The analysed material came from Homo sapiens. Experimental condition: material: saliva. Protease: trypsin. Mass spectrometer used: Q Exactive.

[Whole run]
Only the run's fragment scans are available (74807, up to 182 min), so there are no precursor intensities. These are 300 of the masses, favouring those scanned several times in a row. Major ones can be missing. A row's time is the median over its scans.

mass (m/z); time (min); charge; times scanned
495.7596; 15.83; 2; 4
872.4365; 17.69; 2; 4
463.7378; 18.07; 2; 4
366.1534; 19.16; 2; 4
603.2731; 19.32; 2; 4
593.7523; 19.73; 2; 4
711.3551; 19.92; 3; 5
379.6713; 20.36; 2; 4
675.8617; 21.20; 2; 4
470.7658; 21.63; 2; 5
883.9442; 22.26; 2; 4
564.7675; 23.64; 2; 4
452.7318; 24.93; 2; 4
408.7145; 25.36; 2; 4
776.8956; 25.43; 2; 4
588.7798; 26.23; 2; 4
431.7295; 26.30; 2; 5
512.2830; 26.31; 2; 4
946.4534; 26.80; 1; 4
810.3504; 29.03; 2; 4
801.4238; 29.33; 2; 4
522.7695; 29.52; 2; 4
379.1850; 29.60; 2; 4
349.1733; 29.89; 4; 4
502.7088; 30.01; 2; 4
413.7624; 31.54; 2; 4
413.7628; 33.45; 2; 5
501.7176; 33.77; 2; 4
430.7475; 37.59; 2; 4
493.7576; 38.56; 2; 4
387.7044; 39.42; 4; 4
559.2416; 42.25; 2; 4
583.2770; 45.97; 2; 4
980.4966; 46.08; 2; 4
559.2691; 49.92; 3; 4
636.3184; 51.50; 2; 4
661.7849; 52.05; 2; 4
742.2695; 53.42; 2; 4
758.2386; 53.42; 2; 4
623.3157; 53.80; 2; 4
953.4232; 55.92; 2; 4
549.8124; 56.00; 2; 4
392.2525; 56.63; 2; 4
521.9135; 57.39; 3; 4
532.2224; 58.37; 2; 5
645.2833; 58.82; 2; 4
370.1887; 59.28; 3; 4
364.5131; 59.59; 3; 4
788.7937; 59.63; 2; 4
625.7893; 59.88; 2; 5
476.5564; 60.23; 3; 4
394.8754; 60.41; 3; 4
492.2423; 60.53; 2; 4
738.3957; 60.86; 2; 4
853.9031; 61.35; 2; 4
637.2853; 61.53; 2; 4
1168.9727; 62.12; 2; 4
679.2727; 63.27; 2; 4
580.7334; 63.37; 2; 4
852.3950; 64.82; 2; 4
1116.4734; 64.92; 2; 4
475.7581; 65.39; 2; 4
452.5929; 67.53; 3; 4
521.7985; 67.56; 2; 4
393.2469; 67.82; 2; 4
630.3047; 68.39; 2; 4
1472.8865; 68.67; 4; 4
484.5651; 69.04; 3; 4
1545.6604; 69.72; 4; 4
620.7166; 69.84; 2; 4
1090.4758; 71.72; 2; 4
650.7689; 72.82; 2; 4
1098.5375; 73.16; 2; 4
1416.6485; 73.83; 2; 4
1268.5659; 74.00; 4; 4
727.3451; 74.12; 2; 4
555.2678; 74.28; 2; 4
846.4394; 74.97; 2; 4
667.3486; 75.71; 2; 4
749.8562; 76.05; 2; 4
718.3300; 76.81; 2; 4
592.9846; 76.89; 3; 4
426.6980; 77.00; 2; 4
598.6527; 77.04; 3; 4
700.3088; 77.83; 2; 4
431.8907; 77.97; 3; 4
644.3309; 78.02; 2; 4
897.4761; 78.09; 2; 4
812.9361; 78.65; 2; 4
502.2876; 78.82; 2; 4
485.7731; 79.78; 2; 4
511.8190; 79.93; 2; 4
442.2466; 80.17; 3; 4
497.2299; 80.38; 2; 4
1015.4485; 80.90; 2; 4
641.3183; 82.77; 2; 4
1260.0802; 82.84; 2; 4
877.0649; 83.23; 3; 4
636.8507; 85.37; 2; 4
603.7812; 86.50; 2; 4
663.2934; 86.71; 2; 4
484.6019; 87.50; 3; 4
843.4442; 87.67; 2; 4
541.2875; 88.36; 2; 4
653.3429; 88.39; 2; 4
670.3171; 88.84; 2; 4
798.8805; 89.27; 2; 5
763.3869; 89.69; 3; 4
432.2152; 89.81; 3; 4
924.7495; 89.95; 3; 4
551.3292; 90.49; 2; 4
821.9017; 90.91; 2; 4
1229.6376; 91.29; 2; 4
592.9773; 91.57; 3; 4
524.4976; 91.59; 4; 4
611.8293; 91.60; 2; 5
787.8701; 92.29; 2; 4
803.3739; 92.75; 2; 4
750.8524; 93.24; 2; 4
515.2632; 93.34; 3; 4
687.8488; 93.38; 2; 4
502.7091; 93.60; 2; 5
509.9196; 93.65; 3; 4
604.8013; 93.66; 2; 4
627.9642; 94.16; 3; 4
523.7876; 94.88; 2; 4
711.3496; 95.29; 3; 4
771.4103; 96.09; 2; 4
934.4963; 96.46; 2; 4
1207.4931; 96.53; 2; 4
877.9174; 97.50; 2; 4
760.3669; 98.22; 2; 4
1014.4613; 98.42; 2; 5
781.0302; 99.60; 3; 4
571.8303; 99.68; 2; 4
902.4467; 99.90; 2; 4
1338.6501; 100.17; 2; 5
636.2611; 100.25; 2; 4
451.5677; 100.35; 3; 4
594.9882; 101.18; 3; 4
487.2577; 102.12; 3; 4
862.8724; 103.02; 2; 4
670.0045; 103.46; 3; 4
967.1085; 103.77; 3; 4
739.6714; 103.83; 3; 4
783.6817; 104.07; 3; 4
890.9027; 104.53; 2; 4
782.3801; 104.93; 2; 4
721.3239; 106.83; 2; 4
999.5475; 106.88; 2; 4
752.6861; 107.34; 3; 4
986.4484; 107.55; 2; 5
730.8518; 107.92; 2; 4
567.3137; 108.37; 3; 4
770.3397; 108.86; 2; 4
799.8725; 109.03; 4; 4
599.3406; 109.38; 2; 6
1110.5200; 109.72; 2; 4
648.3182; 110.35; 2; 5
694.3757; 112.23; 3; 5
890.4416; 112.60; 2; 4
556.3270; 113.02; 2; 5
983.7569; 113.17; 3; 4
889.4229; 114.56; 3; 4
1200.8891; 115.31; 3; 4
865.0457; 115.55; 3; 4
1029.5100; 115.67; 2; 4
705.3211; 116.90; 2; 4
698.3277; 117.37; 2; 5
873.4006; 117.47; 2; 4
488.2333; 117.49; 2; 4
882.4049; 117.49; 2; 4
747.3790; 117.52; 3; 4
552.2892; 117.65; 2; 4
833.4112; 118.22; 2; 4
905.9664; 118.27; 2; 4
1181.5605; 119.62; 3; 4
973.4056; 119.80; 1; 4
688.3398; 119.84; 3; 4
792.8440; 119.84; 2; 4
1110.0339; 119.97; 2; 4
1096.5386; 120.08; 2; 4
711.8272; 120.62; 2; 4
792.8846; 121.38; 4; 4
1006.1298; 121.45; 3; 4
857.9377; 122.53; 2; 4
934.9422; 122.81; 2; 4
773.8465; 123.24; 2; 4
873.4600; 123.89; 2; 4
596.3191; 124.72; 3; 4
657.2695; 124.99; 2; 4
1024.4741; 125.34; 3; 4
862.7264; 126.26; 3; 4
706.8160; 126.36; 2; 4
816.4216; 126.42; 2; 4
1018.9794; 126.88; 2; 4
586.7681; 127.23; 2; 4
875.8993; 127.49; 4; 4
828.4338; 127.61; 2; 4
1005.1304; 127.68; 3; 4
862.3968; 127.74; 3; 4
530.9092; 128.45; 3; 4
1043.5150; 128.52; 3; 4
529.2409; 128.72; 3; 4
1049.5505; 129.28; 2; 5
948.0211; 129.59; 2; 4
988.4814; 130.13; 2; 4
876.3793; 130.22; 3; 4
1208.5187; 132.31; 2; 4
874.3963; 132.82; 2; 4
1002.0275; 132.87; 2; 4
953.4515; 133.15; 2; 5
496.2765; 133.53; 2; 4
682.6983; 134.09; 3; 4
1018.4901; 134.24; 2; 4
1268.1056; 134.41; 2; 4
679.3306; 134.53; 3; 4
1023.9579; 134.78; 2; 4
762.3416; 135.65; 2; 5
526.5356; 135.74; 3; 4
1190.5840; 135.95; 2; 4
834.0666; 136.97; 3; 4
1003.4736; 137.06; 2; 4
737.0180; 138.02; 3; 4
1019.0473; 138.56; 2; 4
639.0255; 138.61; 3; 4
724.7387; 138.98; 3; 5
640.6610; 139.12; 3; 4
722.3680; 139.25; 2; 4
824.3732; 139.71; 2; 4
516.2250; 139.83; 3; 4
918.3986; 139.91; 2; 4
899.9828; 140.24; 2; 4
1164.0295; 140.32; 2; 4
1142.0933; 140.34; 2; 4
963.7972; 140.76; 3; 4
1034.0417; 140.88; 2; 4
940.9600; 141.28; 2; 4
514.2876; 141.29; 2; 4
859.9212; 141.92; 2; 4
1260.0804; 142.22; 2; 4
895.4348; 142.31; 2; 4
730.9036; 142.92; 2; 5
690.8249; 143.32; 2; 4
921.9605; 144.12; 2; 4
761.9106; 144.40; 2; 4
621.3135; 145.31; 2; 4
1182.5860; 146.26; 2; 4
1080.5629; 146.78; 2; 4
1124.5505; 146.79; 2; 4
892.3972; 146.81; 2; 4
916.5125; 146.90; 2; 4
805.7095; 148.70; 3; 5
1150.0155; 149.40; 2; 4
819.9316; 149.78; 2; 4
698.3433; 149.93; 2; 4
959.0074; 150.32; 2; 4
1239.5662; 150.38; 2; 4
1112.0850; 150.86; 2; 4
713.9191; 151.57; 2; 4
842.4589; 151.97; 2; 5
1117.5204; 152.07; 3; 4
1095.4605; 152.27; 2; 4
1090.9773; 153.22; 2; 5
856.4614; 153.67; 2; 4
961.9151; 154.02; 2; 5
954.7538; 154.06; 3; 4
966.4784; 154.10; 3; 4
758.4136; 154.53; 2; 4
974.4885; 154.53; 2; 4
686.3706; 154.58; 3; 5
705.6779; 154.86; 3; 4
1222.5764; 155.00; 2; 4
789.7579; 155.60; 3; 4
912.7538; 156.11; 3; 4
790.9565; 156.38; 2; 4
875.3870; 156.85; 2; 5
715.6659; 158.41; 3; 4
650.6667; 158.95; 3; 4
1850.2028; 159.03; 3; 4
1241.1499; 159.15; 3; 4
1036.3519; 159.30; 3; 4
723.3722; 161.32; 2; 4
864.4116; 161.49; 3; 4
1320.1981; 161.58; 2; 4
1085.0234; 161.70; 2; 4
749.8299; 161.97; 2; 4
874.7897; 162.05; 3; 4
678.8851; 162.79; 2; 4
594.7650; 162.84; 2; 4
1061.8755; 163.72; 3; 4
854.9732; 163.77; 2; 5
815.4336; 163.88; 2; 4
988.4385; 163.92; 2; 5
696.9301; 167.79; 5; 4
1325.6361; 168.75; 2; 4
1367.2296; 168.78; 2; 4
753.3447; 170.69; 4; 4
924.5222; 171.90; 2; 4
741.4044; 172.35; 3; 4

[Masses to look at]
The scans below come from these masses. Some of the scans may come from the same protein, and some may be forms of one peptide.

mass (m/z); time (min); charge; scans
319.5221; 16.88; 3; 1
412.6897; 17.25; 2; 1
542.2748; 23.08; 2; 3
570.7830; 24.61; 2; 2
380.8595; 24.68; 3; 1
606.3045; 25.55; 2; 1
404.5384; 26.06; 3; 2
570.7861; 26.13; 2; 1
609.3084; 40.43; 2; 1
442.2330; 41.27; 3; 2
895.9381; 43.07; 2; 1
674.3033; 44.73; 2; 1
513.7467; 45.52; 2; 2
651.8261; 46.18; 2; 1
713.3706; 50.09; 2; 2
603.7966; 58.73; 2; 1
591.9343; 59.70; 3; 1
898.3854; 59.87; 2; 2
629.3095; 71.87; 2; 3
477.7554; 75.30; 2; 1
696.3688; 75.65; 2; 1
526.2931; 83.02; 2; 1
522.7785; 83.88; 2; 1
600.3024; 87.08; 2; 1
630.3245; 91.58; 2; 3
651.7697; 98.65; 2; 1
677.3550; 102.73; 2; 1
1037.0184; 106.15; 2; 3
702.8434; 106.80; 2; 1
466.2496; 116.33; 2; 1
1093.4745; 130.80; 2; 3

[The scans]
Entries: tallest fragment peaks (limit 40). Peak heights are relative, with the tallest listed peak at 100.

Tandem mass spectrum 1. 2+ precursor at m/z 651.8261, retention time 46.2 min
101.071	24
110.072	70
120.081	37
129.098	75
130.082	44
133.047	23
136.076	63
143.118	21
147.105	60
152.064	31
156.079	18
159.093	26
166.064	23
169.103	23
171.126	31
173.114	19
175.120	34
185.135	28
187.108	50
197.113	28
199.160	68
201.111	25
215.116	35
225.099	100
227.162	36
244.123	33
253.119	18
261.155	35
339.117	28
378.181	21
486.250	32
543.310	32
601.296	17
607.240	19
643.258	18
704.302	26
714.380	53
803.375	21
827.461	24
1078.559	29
Best hit: unassigned

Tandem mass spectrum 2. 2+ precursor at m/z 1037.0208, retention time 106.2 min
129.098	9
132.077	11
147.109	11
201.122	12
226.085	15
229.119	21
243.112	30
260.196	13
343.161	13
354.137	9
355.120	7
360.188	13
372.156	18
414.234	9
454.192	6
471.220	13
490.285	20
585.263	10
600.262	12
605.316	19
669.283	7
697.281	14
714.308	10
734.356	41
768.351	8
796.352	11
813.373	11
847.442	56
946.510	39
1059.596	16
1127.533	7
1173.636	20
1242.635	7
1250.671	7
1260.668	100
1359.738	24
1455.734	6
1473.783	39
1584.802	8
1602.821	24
Best hit: VENQENVSNLVIEDTELK
P(correct): 0.99
Source protein: Adenylyl cyclase-associated protein 1 (CAP1, Q01518)
Ions assigned: y11 1260.67 | y7 847.44 | y6 734.36 | y13 1473.78 | y8 946.51 | y14 1602.82 | y12 1359.74 | b2 229.12 | y10 1173.64 | y4 490.29 | y5 605.32 | y9 1059.60 | b6-NH3 697.28 | b3 343.16 | y2 260.20 | b4 471.22 | b5 600.26 | a2 201.12 | b7-NH3 796.35 | b7 813.37 | b6 714.31 | internal VSNL 414.23 | y14-H2O 1584.80 | b10 1127.53 | b4-NH3 454.19

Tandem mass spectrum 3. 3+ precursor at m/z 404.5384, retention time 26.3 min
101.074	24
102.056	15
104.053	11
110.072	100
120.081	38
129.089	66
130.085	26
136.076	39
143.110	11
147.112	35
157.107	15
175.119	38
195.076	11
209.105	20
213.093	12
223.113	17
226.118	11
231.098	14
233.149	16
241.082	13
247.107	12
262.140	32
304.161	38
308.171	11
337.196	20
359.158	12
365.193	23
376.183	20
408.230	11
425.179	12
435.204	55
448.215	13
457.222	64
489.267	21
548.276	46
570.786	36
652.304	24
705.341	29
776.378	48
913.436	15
Best hit: AGGIHATDLNDK
P(correct): 0.99
Source protein: Cystatin-D (CST5, P28325)
Ions assigned: immonium H 110.07 | y8 2+ 457.22 | y7 776.38 | y11 2+ 570.79 | y1 147.11 | y2 262.14 | y6 705.34 | y1-NH3 130.09 | internal GGIH 365.19 | y4 489.27 | y3 376.18 | internal HA 209.11 | y8 913.44 | y8-H2O 2+ 448.22 | internal HATD 425.18 | y3-NH3 359.16 | internal GIH 308.17

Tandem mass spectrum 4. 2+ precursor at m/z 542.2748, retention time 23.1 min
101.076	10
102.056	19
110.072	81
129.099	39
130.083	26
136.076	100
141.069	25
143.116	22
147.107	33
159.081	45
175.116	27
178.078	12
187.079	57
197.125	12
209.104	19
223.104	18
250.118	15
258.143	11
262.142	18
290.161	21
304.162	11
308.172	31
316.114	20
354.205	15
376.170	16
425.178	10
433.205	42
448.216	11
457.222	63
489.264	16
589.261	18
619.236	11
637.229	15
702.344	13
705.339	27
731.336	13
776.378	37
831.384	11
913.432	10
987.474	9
Relative to scan 3, this peptide measures about 128.06 Da lighter. The peaks in common include that scan's y2, y4, y6, y7, y8 and y8 2+.
Best hit: GIHATDLNDK
P(correct): 0.99
Source protein: Cystatin-D (CST5, P28325)
Ions assigned: immonium H 110.07 | y8 2+ 457.22 | y7 776.38 | b3 308.17 | y6 705.34 | a2 143.12 | b3-H2O 290.16 | y2 262.14 | y4 489.26 | y8-H2O 2+ 448.22 | internal HATD 425.18 | y8 913.43

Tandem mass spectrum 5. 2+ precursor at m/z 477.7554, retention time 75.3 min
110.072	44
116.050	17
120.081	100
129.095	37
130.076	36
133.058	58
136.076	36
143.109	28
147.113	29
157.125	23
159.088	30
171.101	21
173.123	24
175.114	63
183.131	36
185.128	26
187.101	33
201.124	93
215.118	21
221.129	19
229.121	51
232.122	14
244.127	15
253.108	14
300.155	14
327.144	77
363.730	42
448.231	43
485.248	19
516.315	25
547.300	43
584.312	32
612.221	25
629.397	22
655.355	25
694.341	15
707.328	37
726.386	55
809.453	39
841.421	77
Best hit: IDAAVFYR
P(correct): 0.99
Source protein: Neutrophil collagenase (MMP8, P22894)
Ions assigned: immonium F 120.08 | a2 201.12 | y7 841.42 | y6 726.39 | b2 229.12 | immonium Y 136.08 | y4 584.31 | y5 655.36 | y3 485.25 | b3 300.16

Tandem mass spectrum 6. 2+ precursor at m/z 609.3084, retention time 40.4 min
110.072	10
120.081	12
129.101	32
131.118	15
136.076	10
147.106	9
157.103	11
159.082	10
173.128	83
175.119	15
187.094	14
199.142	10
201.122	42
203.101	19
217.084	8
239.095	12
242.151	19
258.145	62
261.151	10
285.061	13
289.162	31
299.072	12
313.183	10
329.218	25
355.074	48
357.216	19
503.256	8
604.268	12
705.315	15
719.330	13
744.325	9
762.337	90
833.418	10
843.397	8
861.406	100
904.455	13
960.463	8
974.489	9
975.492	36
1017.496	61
Best hit: SIGVVGTAEDNR
P(correct): 0.99
Source protein: D-dopachrome decarboxylase (DDT, P30046) (or a close relative)
Ions assigned: y8 861.41 | y7 762.34 | a2 173.13 | b3 258.15 | y10 1017.50 | b2 201.12 | y2 289.16 | a4 329.22 | b4 357.22 | y6 705.32 | y1 175.12 | y5 604.27 | internal VV 199.14 | y7-H2O 744.33 | y8-H2O 843.40

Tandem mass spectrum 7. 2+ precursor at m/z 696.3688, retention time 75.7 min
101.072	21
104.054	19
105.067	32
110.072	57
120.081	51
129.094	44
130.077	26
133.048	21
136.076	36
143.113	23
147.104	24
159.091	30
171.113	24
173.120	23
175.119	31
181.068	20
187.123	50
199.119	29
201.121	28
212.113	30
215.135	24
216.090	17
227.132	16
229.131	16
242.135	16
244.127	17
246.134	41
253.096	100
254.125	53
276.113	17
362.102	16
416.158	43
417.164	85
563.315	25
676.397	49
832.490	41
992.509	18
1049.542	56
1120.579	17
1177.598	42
Best hit: LTGAGC[Carbamidomethyl]GVLSSTLR
P(correct): 0.99
Source protein: Ribonuclease inhibitor (RNH1, P13489)
Ions assigned: y10 1049.54 | y6 676.40 | y12 1177.60 | y8 832.49 | y1 175.12 | y5 563.32 | y11 1120.58

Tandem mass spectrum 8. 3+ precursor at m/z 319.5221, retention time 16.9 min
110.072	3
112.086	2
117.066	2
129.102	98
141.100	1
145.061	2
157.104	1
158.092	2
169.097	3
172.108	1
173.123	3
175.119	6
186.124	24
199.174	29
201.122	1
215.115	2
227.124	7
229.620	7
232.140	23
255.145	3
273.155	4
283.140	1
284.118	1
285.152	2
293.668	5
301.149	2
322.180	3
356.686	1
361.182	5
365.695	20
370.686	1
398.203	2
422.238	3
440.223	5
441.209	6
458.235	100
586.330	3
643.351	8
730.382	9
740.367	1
Best hit: SILGKPADR
P(correct): 0.99
Source protein: D-dopachrome decarboxylase (DDT, P30046) (or a close relative)
Ions assigned: y4 458.24 | y6 643.35 | y4 2+ 229.62 | y4-NH3 441.21 | y1 175.12 | y3 361.18 | y5 2+ 293.67 | y4-H2O 440.22 | y5 586.33 | y6 2+ 322.18 | y1-NH3 158.09 | y5-NH3 2+ 285.15 | immonium R-NH3 112.09 | b2 201.12

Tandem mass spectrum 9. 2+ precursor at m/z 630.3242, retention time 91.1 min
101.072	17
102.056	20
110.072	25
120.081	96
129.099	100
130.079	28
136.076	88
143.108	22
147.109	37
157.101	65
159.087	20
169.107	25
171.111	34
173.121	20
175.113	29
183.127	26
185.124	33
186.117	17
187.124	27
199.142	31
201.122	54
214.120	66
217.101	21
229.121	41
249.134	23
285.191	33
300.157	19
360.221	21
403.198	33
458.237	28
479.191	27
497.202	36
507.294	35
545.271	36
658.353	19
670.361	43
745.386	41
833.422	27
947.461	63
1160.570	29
Best hit: VGGVNYYFNVK
P(correct): 0.99
Source protein: Cystatin-D (CST5, P28325)
Ions assigned: immonium F 120.08 | immonium Y 136.08 | b3 214.12 | y7 947.46 | y5 670.36 | y4 507.29 | y10 1160.57 | y6 833.42 | y3 360.22

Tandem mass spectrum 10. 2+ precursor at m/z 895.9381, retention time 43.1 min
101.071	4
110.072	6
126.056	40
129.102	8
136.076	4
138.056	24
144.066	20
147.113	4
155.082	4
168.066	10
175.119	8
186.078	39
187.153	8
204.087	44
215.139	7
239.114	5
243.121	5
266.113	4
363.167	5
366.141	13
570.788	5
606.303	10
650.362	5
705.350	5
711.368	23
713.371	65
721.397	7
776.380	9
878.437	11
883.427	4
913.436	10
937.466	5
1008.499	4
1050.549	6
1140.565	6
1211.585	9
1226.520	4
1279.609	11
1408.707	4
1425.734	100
Best hit: TLAGGIHATDLNDK with O-linked sugar of composition HexNAc1Hex1 (+365.132 Da) (unlocalised)
P(correct): 0.90
Source protein: Cystatin-D (CST5, P28325)
Ions assigned: Y0 1425.73 | Y0 2+ 713.37 | oxonium HexNAc 204.09 | oxonium HexNAc-H2O 186.08 | oxonium HexNAc fragment 138.06 | oxonium HexNAc fragment 144.07 | oxonium HexHexNAc 366.14 | b13 1279.61 | y12 2+ 606.30 | oxonium HexNAc-2H2O 168.07 | y8 913.44 | y12 1211.59 | y7 776.38 | y1-H2O 129.10 | b8 721.40 | b2 215.14 | b11 1050.55 | y11 1140.57 | immonium H 110.07 | y6 705.35 | b10 937.47 | b7 650.36 | y11 2+ 570.79 | y9-H2O 1008.50 | y1 147.11

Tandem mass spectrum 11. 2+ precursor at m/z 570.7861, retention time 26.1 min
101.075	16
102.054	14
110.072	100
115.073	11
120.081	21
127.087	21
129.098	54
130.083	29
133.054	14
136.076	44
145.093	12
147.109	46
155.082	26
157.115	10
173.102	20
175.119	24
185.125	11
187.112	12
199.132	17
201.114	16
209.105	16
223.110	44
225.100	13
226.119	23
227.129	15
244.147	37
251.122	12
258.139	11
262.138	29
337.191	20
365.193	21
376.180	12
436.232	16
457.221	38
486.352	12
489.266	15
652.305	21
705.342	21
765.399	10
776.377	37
Relative to scan 4, the neutral mass is about 57.02 Da heavier. The peaks in common include scan 4's y2, y4, y6, y7 and y8 2+. Shifted by that mass: that scan's b3 to 365.19 (b4 here).
Best hit: GGIHATDLNDK
P(correct): 0.99
Source protein: Cystatin-D (CST5, P28325)
Ions assigned: immonium H 110.07 | y8 2+ 457.22 | y7 776.38 | y2 262.14 | y6 705.34 | b7 652.31 | b4 365.19 | b5 436.23 | y4 489.27 | y3 376.18 | b8 765.40

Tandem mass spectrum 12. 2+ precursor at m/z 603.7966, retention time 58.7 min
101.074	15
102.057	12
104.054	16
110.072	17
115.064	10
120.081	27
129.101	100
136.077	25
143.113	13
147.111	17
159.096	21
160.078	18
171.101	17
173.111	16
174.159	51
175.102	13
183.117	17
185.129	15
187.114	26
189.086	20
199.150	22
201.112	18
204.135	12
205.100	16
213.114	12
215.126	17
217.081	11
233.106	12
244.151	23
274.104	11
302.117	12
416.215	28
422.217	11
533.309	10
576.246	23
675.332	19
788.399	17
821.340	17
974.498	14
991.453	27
Best hit: MTSVLVC[Carbamidomethyl]PDGK
P(correct): 0.99
Source protein: Isocitrate dehydrogenase [NADP] cytoplasmic (IDH1, O75874) (or a close relative)
Ions assigned: y1-H2O 129.10 | y4 416.22 | y5 576.25 | y1 147.11 | y7 788.40 | a2 205.10 | immonium M 104.05 | y9 974.50 | b3-H2O 302.12 | y2 204.14

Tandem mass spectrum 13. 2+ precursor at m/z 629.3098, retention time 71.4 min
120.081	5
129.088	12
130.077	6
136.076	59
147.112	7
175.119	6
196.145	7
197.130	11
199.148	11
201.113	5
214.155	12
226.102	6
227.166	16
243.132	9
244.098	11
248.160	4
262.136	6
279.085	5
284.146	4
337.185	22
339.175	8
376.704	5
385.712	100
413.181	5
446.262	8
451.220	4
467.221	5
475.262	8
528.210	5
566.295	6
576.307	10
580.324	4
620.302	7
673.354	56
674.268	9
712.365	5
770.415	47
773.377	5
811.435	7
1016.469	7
Best hit: QINEVPWEDK
P(correct): 0.65
Source protein: Cystatin-D (CST5, P28325), if the peptide is right
Ions assigned: a2 214.16 | precursor-H2O 2+ 620.30 | y1 147.11 | y8 1016.47 | b5-H2O 566.30 | y2 262.14 | b4-H2O 467.22 | y6 773.38

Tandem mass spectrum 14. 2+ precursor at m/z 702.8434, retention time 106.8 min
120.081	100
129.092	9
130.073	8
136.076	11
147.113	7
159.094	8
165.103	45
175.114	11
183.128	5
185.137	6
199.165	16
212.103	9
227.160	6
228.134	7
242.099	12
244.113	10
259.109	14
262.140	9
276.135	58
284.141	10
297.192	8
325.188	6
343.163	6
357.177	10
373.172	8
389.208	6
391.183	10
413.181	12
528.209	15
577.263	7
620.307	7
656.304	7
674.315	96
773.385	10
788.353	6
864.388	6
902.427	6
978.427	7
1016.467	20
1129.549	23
Best hit: FQINEVPWEDK
P(correct): 0.99
Source protein: Cystatin-D (CST5, P28325)
Ions assigned: immonium F 120.08 | y5 674.32 | b2 276.14 | y9 1129.55 | y8 1016.47 | internal PWED 528.21 | b2-NH3 259.11 | internal PWE 413.18 | internal INE 357.18 | y6 773.39 | internal PW 284.14 | y3 391.18 | y2 262.14 | y3-H2O 373.17 | immonium W 159.09 | y5-H2O 656.30 | internal IN 228.13 | y10-H2O 2+ 620.31 | y1 147.11 | y4 577.26 | internal NEV 343.16 | y7 902.43

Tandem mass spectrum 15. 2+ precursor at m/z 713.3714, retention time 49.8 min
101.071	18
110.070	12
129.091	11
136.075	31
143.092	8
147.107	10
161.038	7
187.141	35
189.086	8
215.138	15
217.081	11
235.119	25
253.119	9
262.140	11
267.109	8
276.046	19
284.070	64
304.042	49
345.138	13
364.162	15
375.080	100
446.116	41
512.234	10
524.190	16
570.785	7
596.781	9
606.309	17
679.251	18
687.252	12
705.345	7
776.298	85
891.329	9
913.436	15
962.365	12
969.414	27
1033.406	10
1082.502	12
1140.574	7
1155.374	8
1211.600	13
Relative to scan 3, the neutral mass is about 214.13 Da heavier. The peaks in common include scan 3's y2, y6, y8 and y11 2+.
Best hit: TLAGGIHATDLNDK
P(correct): 0.90
Source protein: Cystatin-D (CST5, P28325)
Ions assigned: a2 187.14 | y12 2+ 606.31 | y8 913.44 | b2 215.14 | y12 1211.60 | immonium H 110.07 | y2 262.14 | y11 1140.57 | y6 705.35 | y11 2+ 570.79
Probable second peptide in the scan: SEQLGGDVESYDK/2 at m/z 713.82, with b2 217.08 | b3 345.14 | y4 512.23 | y9 969.41 | y10 1082.50

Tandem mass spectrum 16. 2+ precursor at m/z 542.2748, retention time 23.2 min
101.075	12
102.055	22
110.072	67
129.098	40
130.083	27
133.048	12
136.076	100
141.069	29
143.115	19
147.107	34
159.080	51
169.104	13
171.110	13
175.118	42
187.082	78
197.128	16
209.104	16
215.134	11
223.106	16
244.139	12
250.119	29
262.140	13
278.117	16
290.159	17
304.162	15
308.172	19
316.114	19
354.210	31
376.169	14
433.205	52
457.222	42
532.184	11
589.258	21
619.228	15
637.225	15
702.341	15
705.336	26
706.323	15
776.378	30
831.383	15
Same precursor as scan 4 and at about the same time. Shared peaks include that scan's b3, y2, y6, y7 and y8 2+.
Best hit: GIHATDLNDK
P(correct): 0.70
Source protein: Cystatin-D (CST5, P28325), if the peptide is right
Ions assigned: immonium H 110.07 | y8 2+ 457.22 | y7 776.38 | y6 705.34 | b3 308.17 | b3-H2O 290.16 | y2 262.14 | b2 171.11

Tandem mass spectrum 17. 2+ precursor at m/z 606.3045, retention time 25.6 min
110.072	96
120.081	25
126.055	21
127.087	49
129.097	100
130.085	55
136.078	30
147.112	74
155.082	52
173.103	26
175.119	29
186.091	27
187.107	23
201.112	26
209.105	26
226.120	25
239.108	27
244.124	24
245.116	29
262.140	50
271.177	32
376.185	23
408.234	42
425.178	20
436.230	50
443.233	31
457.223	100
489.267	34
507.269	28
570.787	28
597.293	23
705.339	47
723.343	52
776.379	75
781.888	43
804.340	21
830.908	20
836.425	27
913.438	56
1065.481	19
Same neutral mass as scan 3, at another charge. Shared peaks include scan 3's y2, y3, y4, y6, y7, y8, y8 2+ and y11 2+.
Best hit: AGGIHATDLNDK
P(correct): 0.99
Source protein: Cystatin-D (CST5, P28325)
Ions assigned: y8 2+ 457.22 | immonium H 110.07 | y7 776.38 | y1 147.11 | y8 913.44 | y1-NH3 130.09 | b8 723.34 | y2 262.14 | b5 436.23 | y6 705.34 | a5 408.23 | y4 489.27 | y2-NH3 245.12 | b6 507.27 | y11 2+ 570.79 | b9 836.43 | internal HA 209.11 | y3 376.19 | internal HATD 425.18

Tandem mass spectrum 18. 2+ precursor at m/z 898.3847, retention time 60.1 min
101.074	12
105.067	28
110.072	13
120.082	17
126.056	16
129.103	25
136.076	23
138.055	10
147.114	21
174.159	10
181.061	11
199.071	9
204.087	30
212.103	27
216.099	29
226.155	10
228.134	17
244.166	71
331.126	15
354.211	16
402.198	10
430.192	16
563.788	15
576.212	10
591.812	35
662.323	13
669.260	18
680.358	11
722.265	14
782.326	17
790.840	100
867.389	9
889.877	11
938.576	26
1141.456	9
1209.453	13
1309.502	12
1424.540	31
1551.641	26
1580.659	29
Best hit: SQPNLDNC[Carbamidomethyl]PFNDQPK, carrying a sodium ion in place of a proton (+21.982 Da) at an undetermined site
P(correct): 0.40
Source protein: Cystatin-D (CST5, P28325), if the peptide is right
Ions assigned: y13 2+ 790.84 | y2 244.17 | b12 1424.54 | y13 1580.66 | b2 216.10 | internal PN 212.10 | y1-H2O 129.10 | y1 147.11 | internal NL 228.13 | immonium F 120.08 | y13-NH3 2+ 782.33 | y3-H2O 354.21 | precursor-NH3 2+ 889.88 | y2-H2O 226.16 | y9 1141.46 | b2-NH3 199.07 | y7 867.39

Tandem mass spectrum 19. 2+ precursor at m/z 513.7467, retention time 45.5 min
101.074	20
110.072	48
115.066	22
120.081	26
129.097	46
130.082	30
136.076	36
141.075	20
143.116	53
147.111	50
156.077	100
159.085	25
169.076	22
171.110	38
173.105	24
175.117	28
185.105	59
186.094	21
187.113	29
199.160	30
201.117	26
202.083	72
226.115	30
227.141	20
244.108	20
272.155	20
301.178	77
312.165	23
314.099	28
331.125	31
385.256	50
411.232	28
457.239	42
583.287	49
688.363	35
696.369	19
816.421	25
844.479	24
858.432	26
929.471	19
Best hit: SNELGDVGVH
P(correct): 0.99
Source protein: Ribonuclease inhibitor (RNH1, P13489)
Ions assigned: y1 156.08 | b2 202.08 | y6 583.29 | immonium H 110.07 | b3 331.13 | y4 411.23 | b3-NH3 314.10 | y3 312.17 | y7 696.37

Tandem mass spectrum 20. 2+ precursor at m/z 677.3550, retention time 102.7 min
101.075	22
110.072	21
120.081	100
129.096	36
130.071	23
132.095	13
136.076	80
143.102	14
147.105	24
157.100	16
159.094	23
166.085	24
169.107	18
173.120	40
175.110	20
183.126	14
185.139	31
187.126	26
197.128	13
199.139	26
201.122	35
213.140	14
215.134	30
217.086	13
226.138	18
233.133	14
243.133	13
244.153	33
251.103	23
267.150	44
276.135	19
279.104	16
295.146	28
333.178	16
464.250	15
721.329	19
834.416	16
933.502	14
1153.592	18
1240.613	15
Best hit: LSGYDILQGYPK
P(correct): 0.65
Source protein: Neutrophil collagenase (MMP8, P22894), if the peptide is right
Ions assigned: immonium Y 136.08 | b2 201.12 | y10 1153.59 | y4 464.25 | y11 1240.61 | y8 933.50

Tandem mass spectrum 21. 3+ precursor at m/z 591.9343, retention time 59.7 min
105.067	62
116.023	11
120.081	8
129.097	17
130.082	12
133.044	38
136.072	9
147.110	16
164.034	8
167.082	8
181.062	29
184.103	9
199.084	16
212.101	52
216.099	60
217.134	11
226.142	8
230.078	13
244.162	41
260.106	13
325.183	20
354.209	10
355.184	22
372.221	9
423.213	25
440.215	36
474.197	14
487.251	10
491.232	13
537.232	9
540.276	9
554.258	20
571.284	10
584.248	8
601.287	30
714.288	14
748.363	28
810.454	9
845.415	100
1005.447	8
Best hit: SQPNLDNC[Carbamidomethyl]PFNDQPK
P(correct): 0.99
Source protein: Cystatin-D (CST5, P28325)
Ions assigned: y7 845.42 | b2 216.10 | internal PN 212.10 | y2 244.16 | immonium C(cam) 133.04 | internal PNLD 440.22 | y5 601.29 | y6 748.36 | y7 2+ 423.21 | internal PNLDN 554.26 | y1 147.11 | internal PNLDNC[Carbamidomethyl] 714.29 | internal PFND 474.20 | internal DN 230.08 | y4 487.25 | b5 540.28 | y3 372.22 | immonium F 120.08 | y8 1005.45

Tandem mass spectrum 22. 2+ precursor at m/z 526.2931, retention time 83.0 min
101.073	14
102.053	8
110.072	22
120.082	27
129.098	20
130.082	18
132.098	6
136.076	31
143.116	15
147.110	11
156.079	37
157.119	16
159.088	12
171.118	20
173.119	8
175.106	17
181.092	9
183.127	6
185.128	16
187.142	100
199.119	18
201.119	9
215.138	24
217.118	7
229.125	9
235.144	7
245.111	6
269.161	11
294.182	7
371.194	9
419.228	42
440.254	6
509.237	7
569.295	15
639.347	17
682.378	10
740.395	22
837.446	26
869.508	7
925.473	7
Best hit: TLPTLQELH
P(correct): 0.99
Source protein: Ribonuclease inhibitor (RNH1, P13489)
Ions assigned: a2 187.14 | y7 2+ 419.23 | y1 156.08 | y7 837.45 | b2 215.14 | y6 740.40 | immonium H 110.07 | y5 639.35 | internal PTLQE 569.30 | y2 269.16 | internal PTLQEL 682.38 | internal LQE 371.19 | b3-H2O 294.18 | y4-NH3 509.24 | internal PTLQ 440.25

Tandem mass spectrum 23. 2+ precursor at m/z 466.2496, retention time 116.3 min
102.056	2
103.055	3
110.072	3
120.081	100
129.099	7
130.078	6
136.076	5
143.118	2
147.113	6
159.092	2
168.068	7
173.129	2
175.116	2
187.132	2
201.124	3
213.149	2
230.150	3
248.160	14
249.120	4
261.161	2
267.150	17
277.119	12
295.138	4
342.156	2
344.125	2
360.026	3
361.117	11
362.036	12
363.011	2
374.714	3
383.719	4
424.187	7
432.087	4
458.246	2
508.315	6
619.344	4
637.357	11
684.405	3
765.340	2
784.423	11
Best hit: FFEFLTK
P(correct): 0.98
Source protein: D-dopachrome decarboxylase (DDT, P30046) (or a close relative)
Ions assigned: immonium F 120.08 | a2 267.15 | y2 248.16 | internal FE 277.12 | y6 784.42 | y5 637.36 | b3 424.19 | y4 508.32 | y1 147.11 | y5-H2O 619.34 | y2-H2O 230.15 | immonium E 102.06 | internal FL 261.16

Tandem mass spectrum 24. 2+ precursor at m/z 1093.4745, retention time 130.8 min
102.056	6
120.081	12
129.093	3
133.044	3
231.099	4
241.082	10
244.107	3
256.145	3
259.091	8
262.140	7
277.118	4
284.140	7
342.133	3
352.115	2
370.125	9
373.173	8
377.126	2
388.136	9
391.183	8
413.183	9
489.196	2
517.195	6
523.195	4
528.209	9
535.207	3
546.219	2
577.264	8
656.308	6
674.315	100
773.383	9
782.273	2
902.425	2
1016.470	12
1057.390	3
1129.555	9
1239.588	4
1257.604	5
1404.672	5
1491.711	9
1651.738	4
Compared with scan 14, this peptide measures about 781.26 Da heavier. Recurring here: that scan's y2, y3, y4, y5, y6, y7, y8 and y9. Shifted by that mass: scan 14's b2 to 1057.39 (b8 here).
Best hit: EEEFC[Carbamidomethyl]SFQINEVPWEDK
P(correct): 0.99
Source protein: Cystatin-D (CST5, P28325)
Ions assigned: y5 674.32 | y8 1016.47 | immonium F 120.08 | b2-H2O 241.08 | y6 773.38 | internal PWED 528.21 | b3 388.14 | y9 1129.56 | y12 1491.71 | b3-H2O 370.13 | internal PWE 413.18 | y3-H2O 373.17 | y4 577.26 | b2 259.09 | y3 391.18 | y2 262.14 | internal PW 284.14 | b4-H2O 517.20 | y5-H2O 656.31 | a1 102.06 | y10 1257.60 | y11 1404.67 | y13 1651.74 | y10-H2O 1239.59 | a2 231.10 | internal C[Carbamidomethyl]SFQ 523.20 | internal EF 277.12 | internal PW-CO 256.15 | immonium C(cam) 133.04 | b8 1057.39 | b4 535.21 | b6 782.27 | y7 902.43

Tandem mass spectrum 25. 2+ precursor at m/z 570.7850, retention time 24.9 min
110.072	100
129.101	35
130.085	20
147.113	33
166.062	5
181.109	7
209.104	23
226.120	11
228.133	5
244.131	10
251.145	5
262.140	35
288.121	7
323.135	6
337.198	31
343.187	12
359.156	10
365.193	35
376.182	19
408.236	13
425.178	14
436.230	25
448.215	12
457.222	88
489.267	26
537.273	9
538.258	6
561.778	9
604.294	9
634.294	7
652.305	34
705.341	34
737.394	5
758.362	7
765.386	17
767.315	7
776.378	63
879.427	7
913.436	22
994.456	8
Same precursor as scan 11. The peaks in common include that scan's b7, b8, y2, y3, y4, y6, y7 and y8 2+.
Best hit: GGIHATDLNDK
P(correct): 0.99
Source protein: Cystatin-D (CST5, P28325)
Ions assigned: immonium H 110.07 | y8 2+ 457.22 | y7 776.38 | y2 262.14 | b4 365.19 | y1-H2O 129.10 | y6 705.34 | b7 652.31 | y1 147.11 | a4 337.20 | y4 489.27 | b5 436.23 | internal HA 209.10 | y8 913.44 | y1-NH3 130.09 | y3 376.18 | b8 765.39 | internal HATD 425.18 | a5 408.24 | y8-H2O 2+ 448.22 | y3-NH3 359.16 | y2-H2O 244.13 | b6 537.27 | y5 604.29 | precursor-H2O 2+ 561.78 | b10 994.46 | b7-H2O 634.29 | y7-H2O 758.36 | internal HA-CO 181.11 | internal ATD 288.12 | b9 879.43 | b3 228.13 | a8 737.39

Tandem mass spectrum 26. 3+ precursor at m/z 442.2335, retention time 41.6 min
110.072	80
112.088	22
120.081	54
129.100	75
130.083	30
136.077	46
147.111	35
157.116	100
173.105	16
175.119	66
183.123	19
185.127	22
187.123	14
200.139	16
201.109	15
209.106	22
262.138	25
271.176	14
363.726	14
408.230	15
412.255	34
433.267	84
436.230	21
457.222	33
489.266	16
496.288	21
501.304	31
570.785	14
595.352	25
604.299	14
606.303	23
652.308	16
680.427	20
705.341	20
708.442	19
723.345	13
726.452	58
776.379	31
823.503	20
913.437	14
Relative to scan 15, the neutral mass is about 101.05 Da lighter. The peaks in common include that scan's y2, y6, y8, y11 2+ and y12 2+.
Best hit: LAGGIHATDLNDK
P(correct): 0.99
Source protein: Cystatin-D (CST5, P28325)
Ions assigned: immonium H 110.07 | y1 147.11 | b5 412.26 | y8 2+ 457.22 | y7 776.38 | y2 262.14 | y12 2+ 606.30 | b2 185.13 | precursor-H2O 3+ 436.23 | y6 705.34 | y4 489.27 | y8 913.44 | y5 604.30 | y11 2+ 570.79

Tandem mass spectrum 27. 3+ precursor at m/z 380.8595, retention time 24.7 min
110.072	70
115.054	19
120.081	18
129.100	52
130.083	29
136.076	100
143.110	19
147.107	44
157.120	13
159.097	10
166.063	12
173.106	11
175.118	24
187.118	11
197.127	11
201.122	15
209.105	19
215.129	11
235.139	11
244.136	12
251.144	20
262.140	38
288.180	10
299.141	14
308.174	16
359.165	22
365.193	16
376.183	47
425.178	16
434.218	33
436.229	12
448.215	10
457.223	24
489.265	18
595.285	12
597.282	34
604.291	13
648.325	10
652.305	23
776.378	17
Same neutral mass as scan 11, at another charge. The peaks in common include scan 11's b4, b5, b7, y2, y3, y4, y7 and y8 2+.
Best hit: GGIHATDLNDK
P(correct): 0.99
Source protein: Cystatin-D (CST5, P28325)
Ions assigned: immonium H 110.07 | y3 376.18 | y2 262.14 | y8 2+ 457.22 | b7 652.31 | y4 489.27 | y7 776.38 | internal GIH 308.17 | internal HATD 425.18 | b4 365.19 | y5 604.29 | b5 436.23 | y8-H2O 2+ 448.22

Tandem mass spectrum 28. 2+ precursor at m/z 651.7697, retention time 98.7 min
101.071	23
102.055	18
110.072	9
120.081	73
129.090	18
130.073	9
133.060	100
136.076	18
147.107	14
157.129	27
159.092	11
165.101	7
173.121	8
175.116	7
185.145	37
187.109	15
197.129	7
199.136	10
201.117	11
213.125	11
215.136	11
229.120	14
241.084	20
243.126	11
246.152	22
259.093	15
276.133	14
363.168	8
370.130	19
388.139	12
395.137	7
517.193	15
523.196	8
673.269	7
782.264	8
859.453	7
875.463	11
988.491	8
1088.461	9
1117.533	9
Relative to scan 24, this peptide measures about 883.41 Da lighter. Recurring here: that scan's b2, b3 and b6. Moved by the same mass: that scan's y8 to 133.06 (y1 here).
Best hit: EEEFC[Carbamidomethyl]SFQIN
P(correct): 0.70
Source protein: Cystatin-D (CST5, P28325), if the peptide is right
Ions assigned: y1 133.06 | immonium F 120.08 | immonium Q 101.07 | b2-H2O 241.08 | b3-H2O 370.13 | a1 102.06 | b2 259.09 | b4-H2O 517.19 | y2-NH3 229.12 | internal FQ 276.13 | b3 388.14 | internal C[Carbamidomethyl]SFQ 523.20 | b6 782.26 | internal SFQ 363.17 | internal FC[Carbamidomethyl]S 395.14

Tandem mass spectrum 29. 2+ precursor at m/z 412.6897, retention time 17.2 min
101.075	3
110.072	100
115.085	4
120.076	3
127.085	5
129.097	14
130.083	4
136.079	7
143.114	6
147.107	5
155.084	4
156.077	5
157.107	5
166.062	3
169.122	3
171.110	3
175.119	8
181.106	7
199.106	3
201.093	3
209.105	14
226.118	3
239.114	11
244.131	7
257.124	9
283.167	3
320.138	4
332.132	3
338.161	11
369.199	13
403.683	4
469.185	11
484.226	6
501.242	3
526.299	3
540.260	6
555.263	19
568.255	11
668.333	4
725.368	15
Best hit: HAEMVHT
P(correct): 0.70
Source protein: Adenylyl cyclase-associated protein 1 (CAP1, Q01518), if the peptide is right
Ions assigned: immonium H 110.07 | b2 209.11 | b5 568.26 | y2-H2O 239.11 | b4 469.19 | y2 257.12 | a2 181.11 | a5 540.26 | precursor-H2O 2+ 403.68 | b3-H2O 320.14

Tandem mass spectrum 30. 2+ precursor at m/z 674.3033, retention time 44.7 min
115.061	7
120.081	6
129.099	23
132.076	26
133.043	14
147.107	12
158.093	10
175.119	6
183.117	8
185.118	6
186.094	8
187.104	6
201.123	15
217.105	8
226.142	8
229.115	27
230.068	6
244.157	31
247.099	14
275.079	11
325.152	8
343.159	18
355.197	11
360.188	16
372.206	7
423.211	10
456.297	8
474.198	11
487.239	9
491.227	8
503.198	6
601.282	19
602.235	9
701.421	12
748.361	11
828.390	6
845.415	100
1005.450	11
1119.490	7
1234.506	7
Against scan 21, this peptide measures about 426.19 Da lighter. Shared peaks include scan 21's y5, y6, y7, y7 2+ and y8.
Best hit: LDNC[Carbamidomethyl]PFNDQPK
P(correct): 0.99
Source protein: Cystatin-D (CST5, P28325)
Ions assigned: y7 845.42 | b2 229.12 | y5 601.28 | b3 343.16 | a2 201.12 | immonium C(cam) 133.04 | y6 748.36 | y8 1005.45 | y3-NH3 355.20 | internal PFND 474.20 | internal NC[Carbamidomethyl] 275.08 | y7 2+ 423.21 | b3-H2O 325.15 | y9 1119.49 | y10 1234.51 | y7-NH3 828.39 | b4 503.20 | immonium F 120.08

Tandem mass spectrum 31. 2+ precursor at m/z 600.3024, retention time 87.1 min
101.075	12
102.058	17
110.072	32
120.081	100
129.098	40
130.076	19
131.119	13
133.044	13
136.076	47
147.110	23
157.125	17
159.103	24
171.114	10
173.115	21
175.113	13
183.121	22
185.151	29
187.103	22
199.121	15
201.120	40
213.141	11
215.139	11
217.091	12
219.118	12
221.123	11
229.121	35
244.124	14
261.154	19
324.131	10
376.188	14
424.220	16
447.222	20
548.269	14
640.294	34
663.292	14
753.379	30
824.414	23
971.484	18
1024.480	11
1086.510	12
Best hit: LDFAISEYNK
P(correct): 0.99
Source protein: Cystatin-D (CST5, P28325)
Ions assigned: immonium F 120.08 | immonium Y 136.08 | b2 229.12 | y5 640.29 | y6 753.38 | y1 147.11 | y7 824.41 | b4 447.22 | y2 261.15 | y8 971.48 | y3 424.22 | b3 376.19 | y9 1086.51

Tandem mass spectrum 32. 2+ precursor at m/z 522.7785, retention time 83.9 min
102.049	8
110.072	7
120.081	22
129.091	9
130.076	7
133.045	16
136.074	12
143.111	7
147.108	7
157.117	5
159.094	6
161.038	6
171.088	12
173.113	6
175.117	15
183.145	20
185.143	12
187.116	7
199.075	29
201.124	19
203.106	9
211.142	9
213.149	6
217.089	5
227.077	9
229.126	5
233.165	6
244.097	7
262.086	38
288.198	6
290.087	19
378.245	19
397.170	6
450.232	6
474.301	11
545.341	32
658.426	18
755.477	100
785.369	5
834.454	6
Best hit: C[Carbamidomethyl]EPLASVLR
P(correct): 0.99
Source protein: Ribonuclease inhibitor (RNH1, P13489)
Ions assigned: y7 755.48 | a2 262.09 | y5 545.34 | y7 2+ 378.25 | y6 658.43 | a1 133.05 | y1 175.12 | y4 474.30 | internal PL 211.14 | y2 288.20

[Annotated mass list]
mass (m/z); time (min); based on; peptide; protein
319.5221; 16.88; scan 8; SILGKPADR; DDT (or a close relative)
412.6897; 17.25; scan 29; HAEMVHT (uncertain); CAP1, if the peptide is right
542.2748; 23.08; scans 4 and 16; GIHATDLNDK; CST5
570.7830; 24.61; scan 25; GGIHATDLNDK; CST5
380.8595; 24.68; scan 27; GGIHATDLNDK; CST5
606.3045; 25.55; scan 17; AGGIHATDLNDK; CST5
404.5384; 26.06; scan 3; AGGIHATDLNDK; CST5
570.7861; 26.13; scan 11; GGIHATDLNDK; CST5
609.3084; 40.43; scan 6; SIGVVGTAEDNR; DDT (or a close relative)
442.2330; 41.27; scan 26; LAGGIHATDLNDK; CST5
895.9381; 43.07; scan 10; TLAGGIHATDLNDK with O-linked sugar of composition HexNAc1Hex1 (+365.132 Da); the site is not settled; CST5
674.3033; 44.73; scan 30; LDNC[Carbamidomethyl]PFNDQPK; CST5
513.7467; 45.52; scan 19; SNELGDVGVH; RNH1
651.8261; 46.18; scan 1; unknown; -
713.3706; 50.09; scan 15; TLAGGIHATDLNDK; CST5
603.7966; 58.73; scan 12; MTSVLVC[Carbamidomethyl]PDGK; IDH1 (or a close relative)
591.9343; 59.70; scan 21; SQPNLDNC[Carbamidomethyl]PFNDQPK; CST5
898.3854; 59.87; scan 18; SQPNLDNC[Carbamidomethyl]PFNDQPK, carrying a sodium ion in place of a proton (+21.982 Da) at an undetermined site (only a guess); CST5, if the peptide is right
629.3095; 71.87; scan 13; QINEVPWEDK (uncertain); CST5, if the peptide is right
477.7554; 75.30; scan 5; IDAAVFYR; MMP8
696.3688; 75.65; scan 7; LTGAGC[Carbamidomethyl]GVLSSTLR; RNH1
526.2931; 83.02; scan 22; TLPTLQELH; RNH1
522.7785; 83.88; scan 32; C[Carbamidomethyl]EPLASVLR; RNH1
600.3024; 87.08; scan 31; LDFAISEYNK; CST5
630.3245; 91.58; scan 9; VGGVNYYFNVK; CST5
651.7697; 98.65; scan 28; EEEFC[Carbamidomethyl]SFQIN (uncertain); CST5, if the peptide is right
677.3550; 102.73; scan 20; LSGYDILQGYPK (uncertain); MMP8, if the peptide is right
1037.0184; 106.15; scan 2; VENQENVSNLVIEDTELK; CAP1
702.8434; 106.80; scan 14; FQINEVPWEDK; CST5
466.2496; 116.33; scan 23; FFEFLTK; DDT (or a close relative)
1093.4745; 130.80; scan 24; EEEFC[Carbamidomethyl]SFQINEVPWEDK; CST5

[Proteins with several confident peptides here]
- Scans 3, 4, 9, 10, 11, 14, 15, 17, 21, 24, 25, 26, 27, 30 and 31: 11 peptides of Cystatin-D (CST5, P28325). These scans cover residues 29-42, 48-57, 79-89, 98-112 and 115-131 of its 142 residues. Scans 13, 16, 18 and 28 may belong here too.
- Scans 6, 8 and 23: 3 peptides of D-dopachrome decarboxylase (DDT, P30046). These scans cover residues 29-37, 64-75 and 81-87 of its 118 residues. Each could also come from a close relative.
- Scans 7, 19, 22 and 32: 4 peptides of Ribonuclease inhibitor (RNH1, P13489). These scans cover residues 65-74, 97-119 and 159-167 of its 461 residues.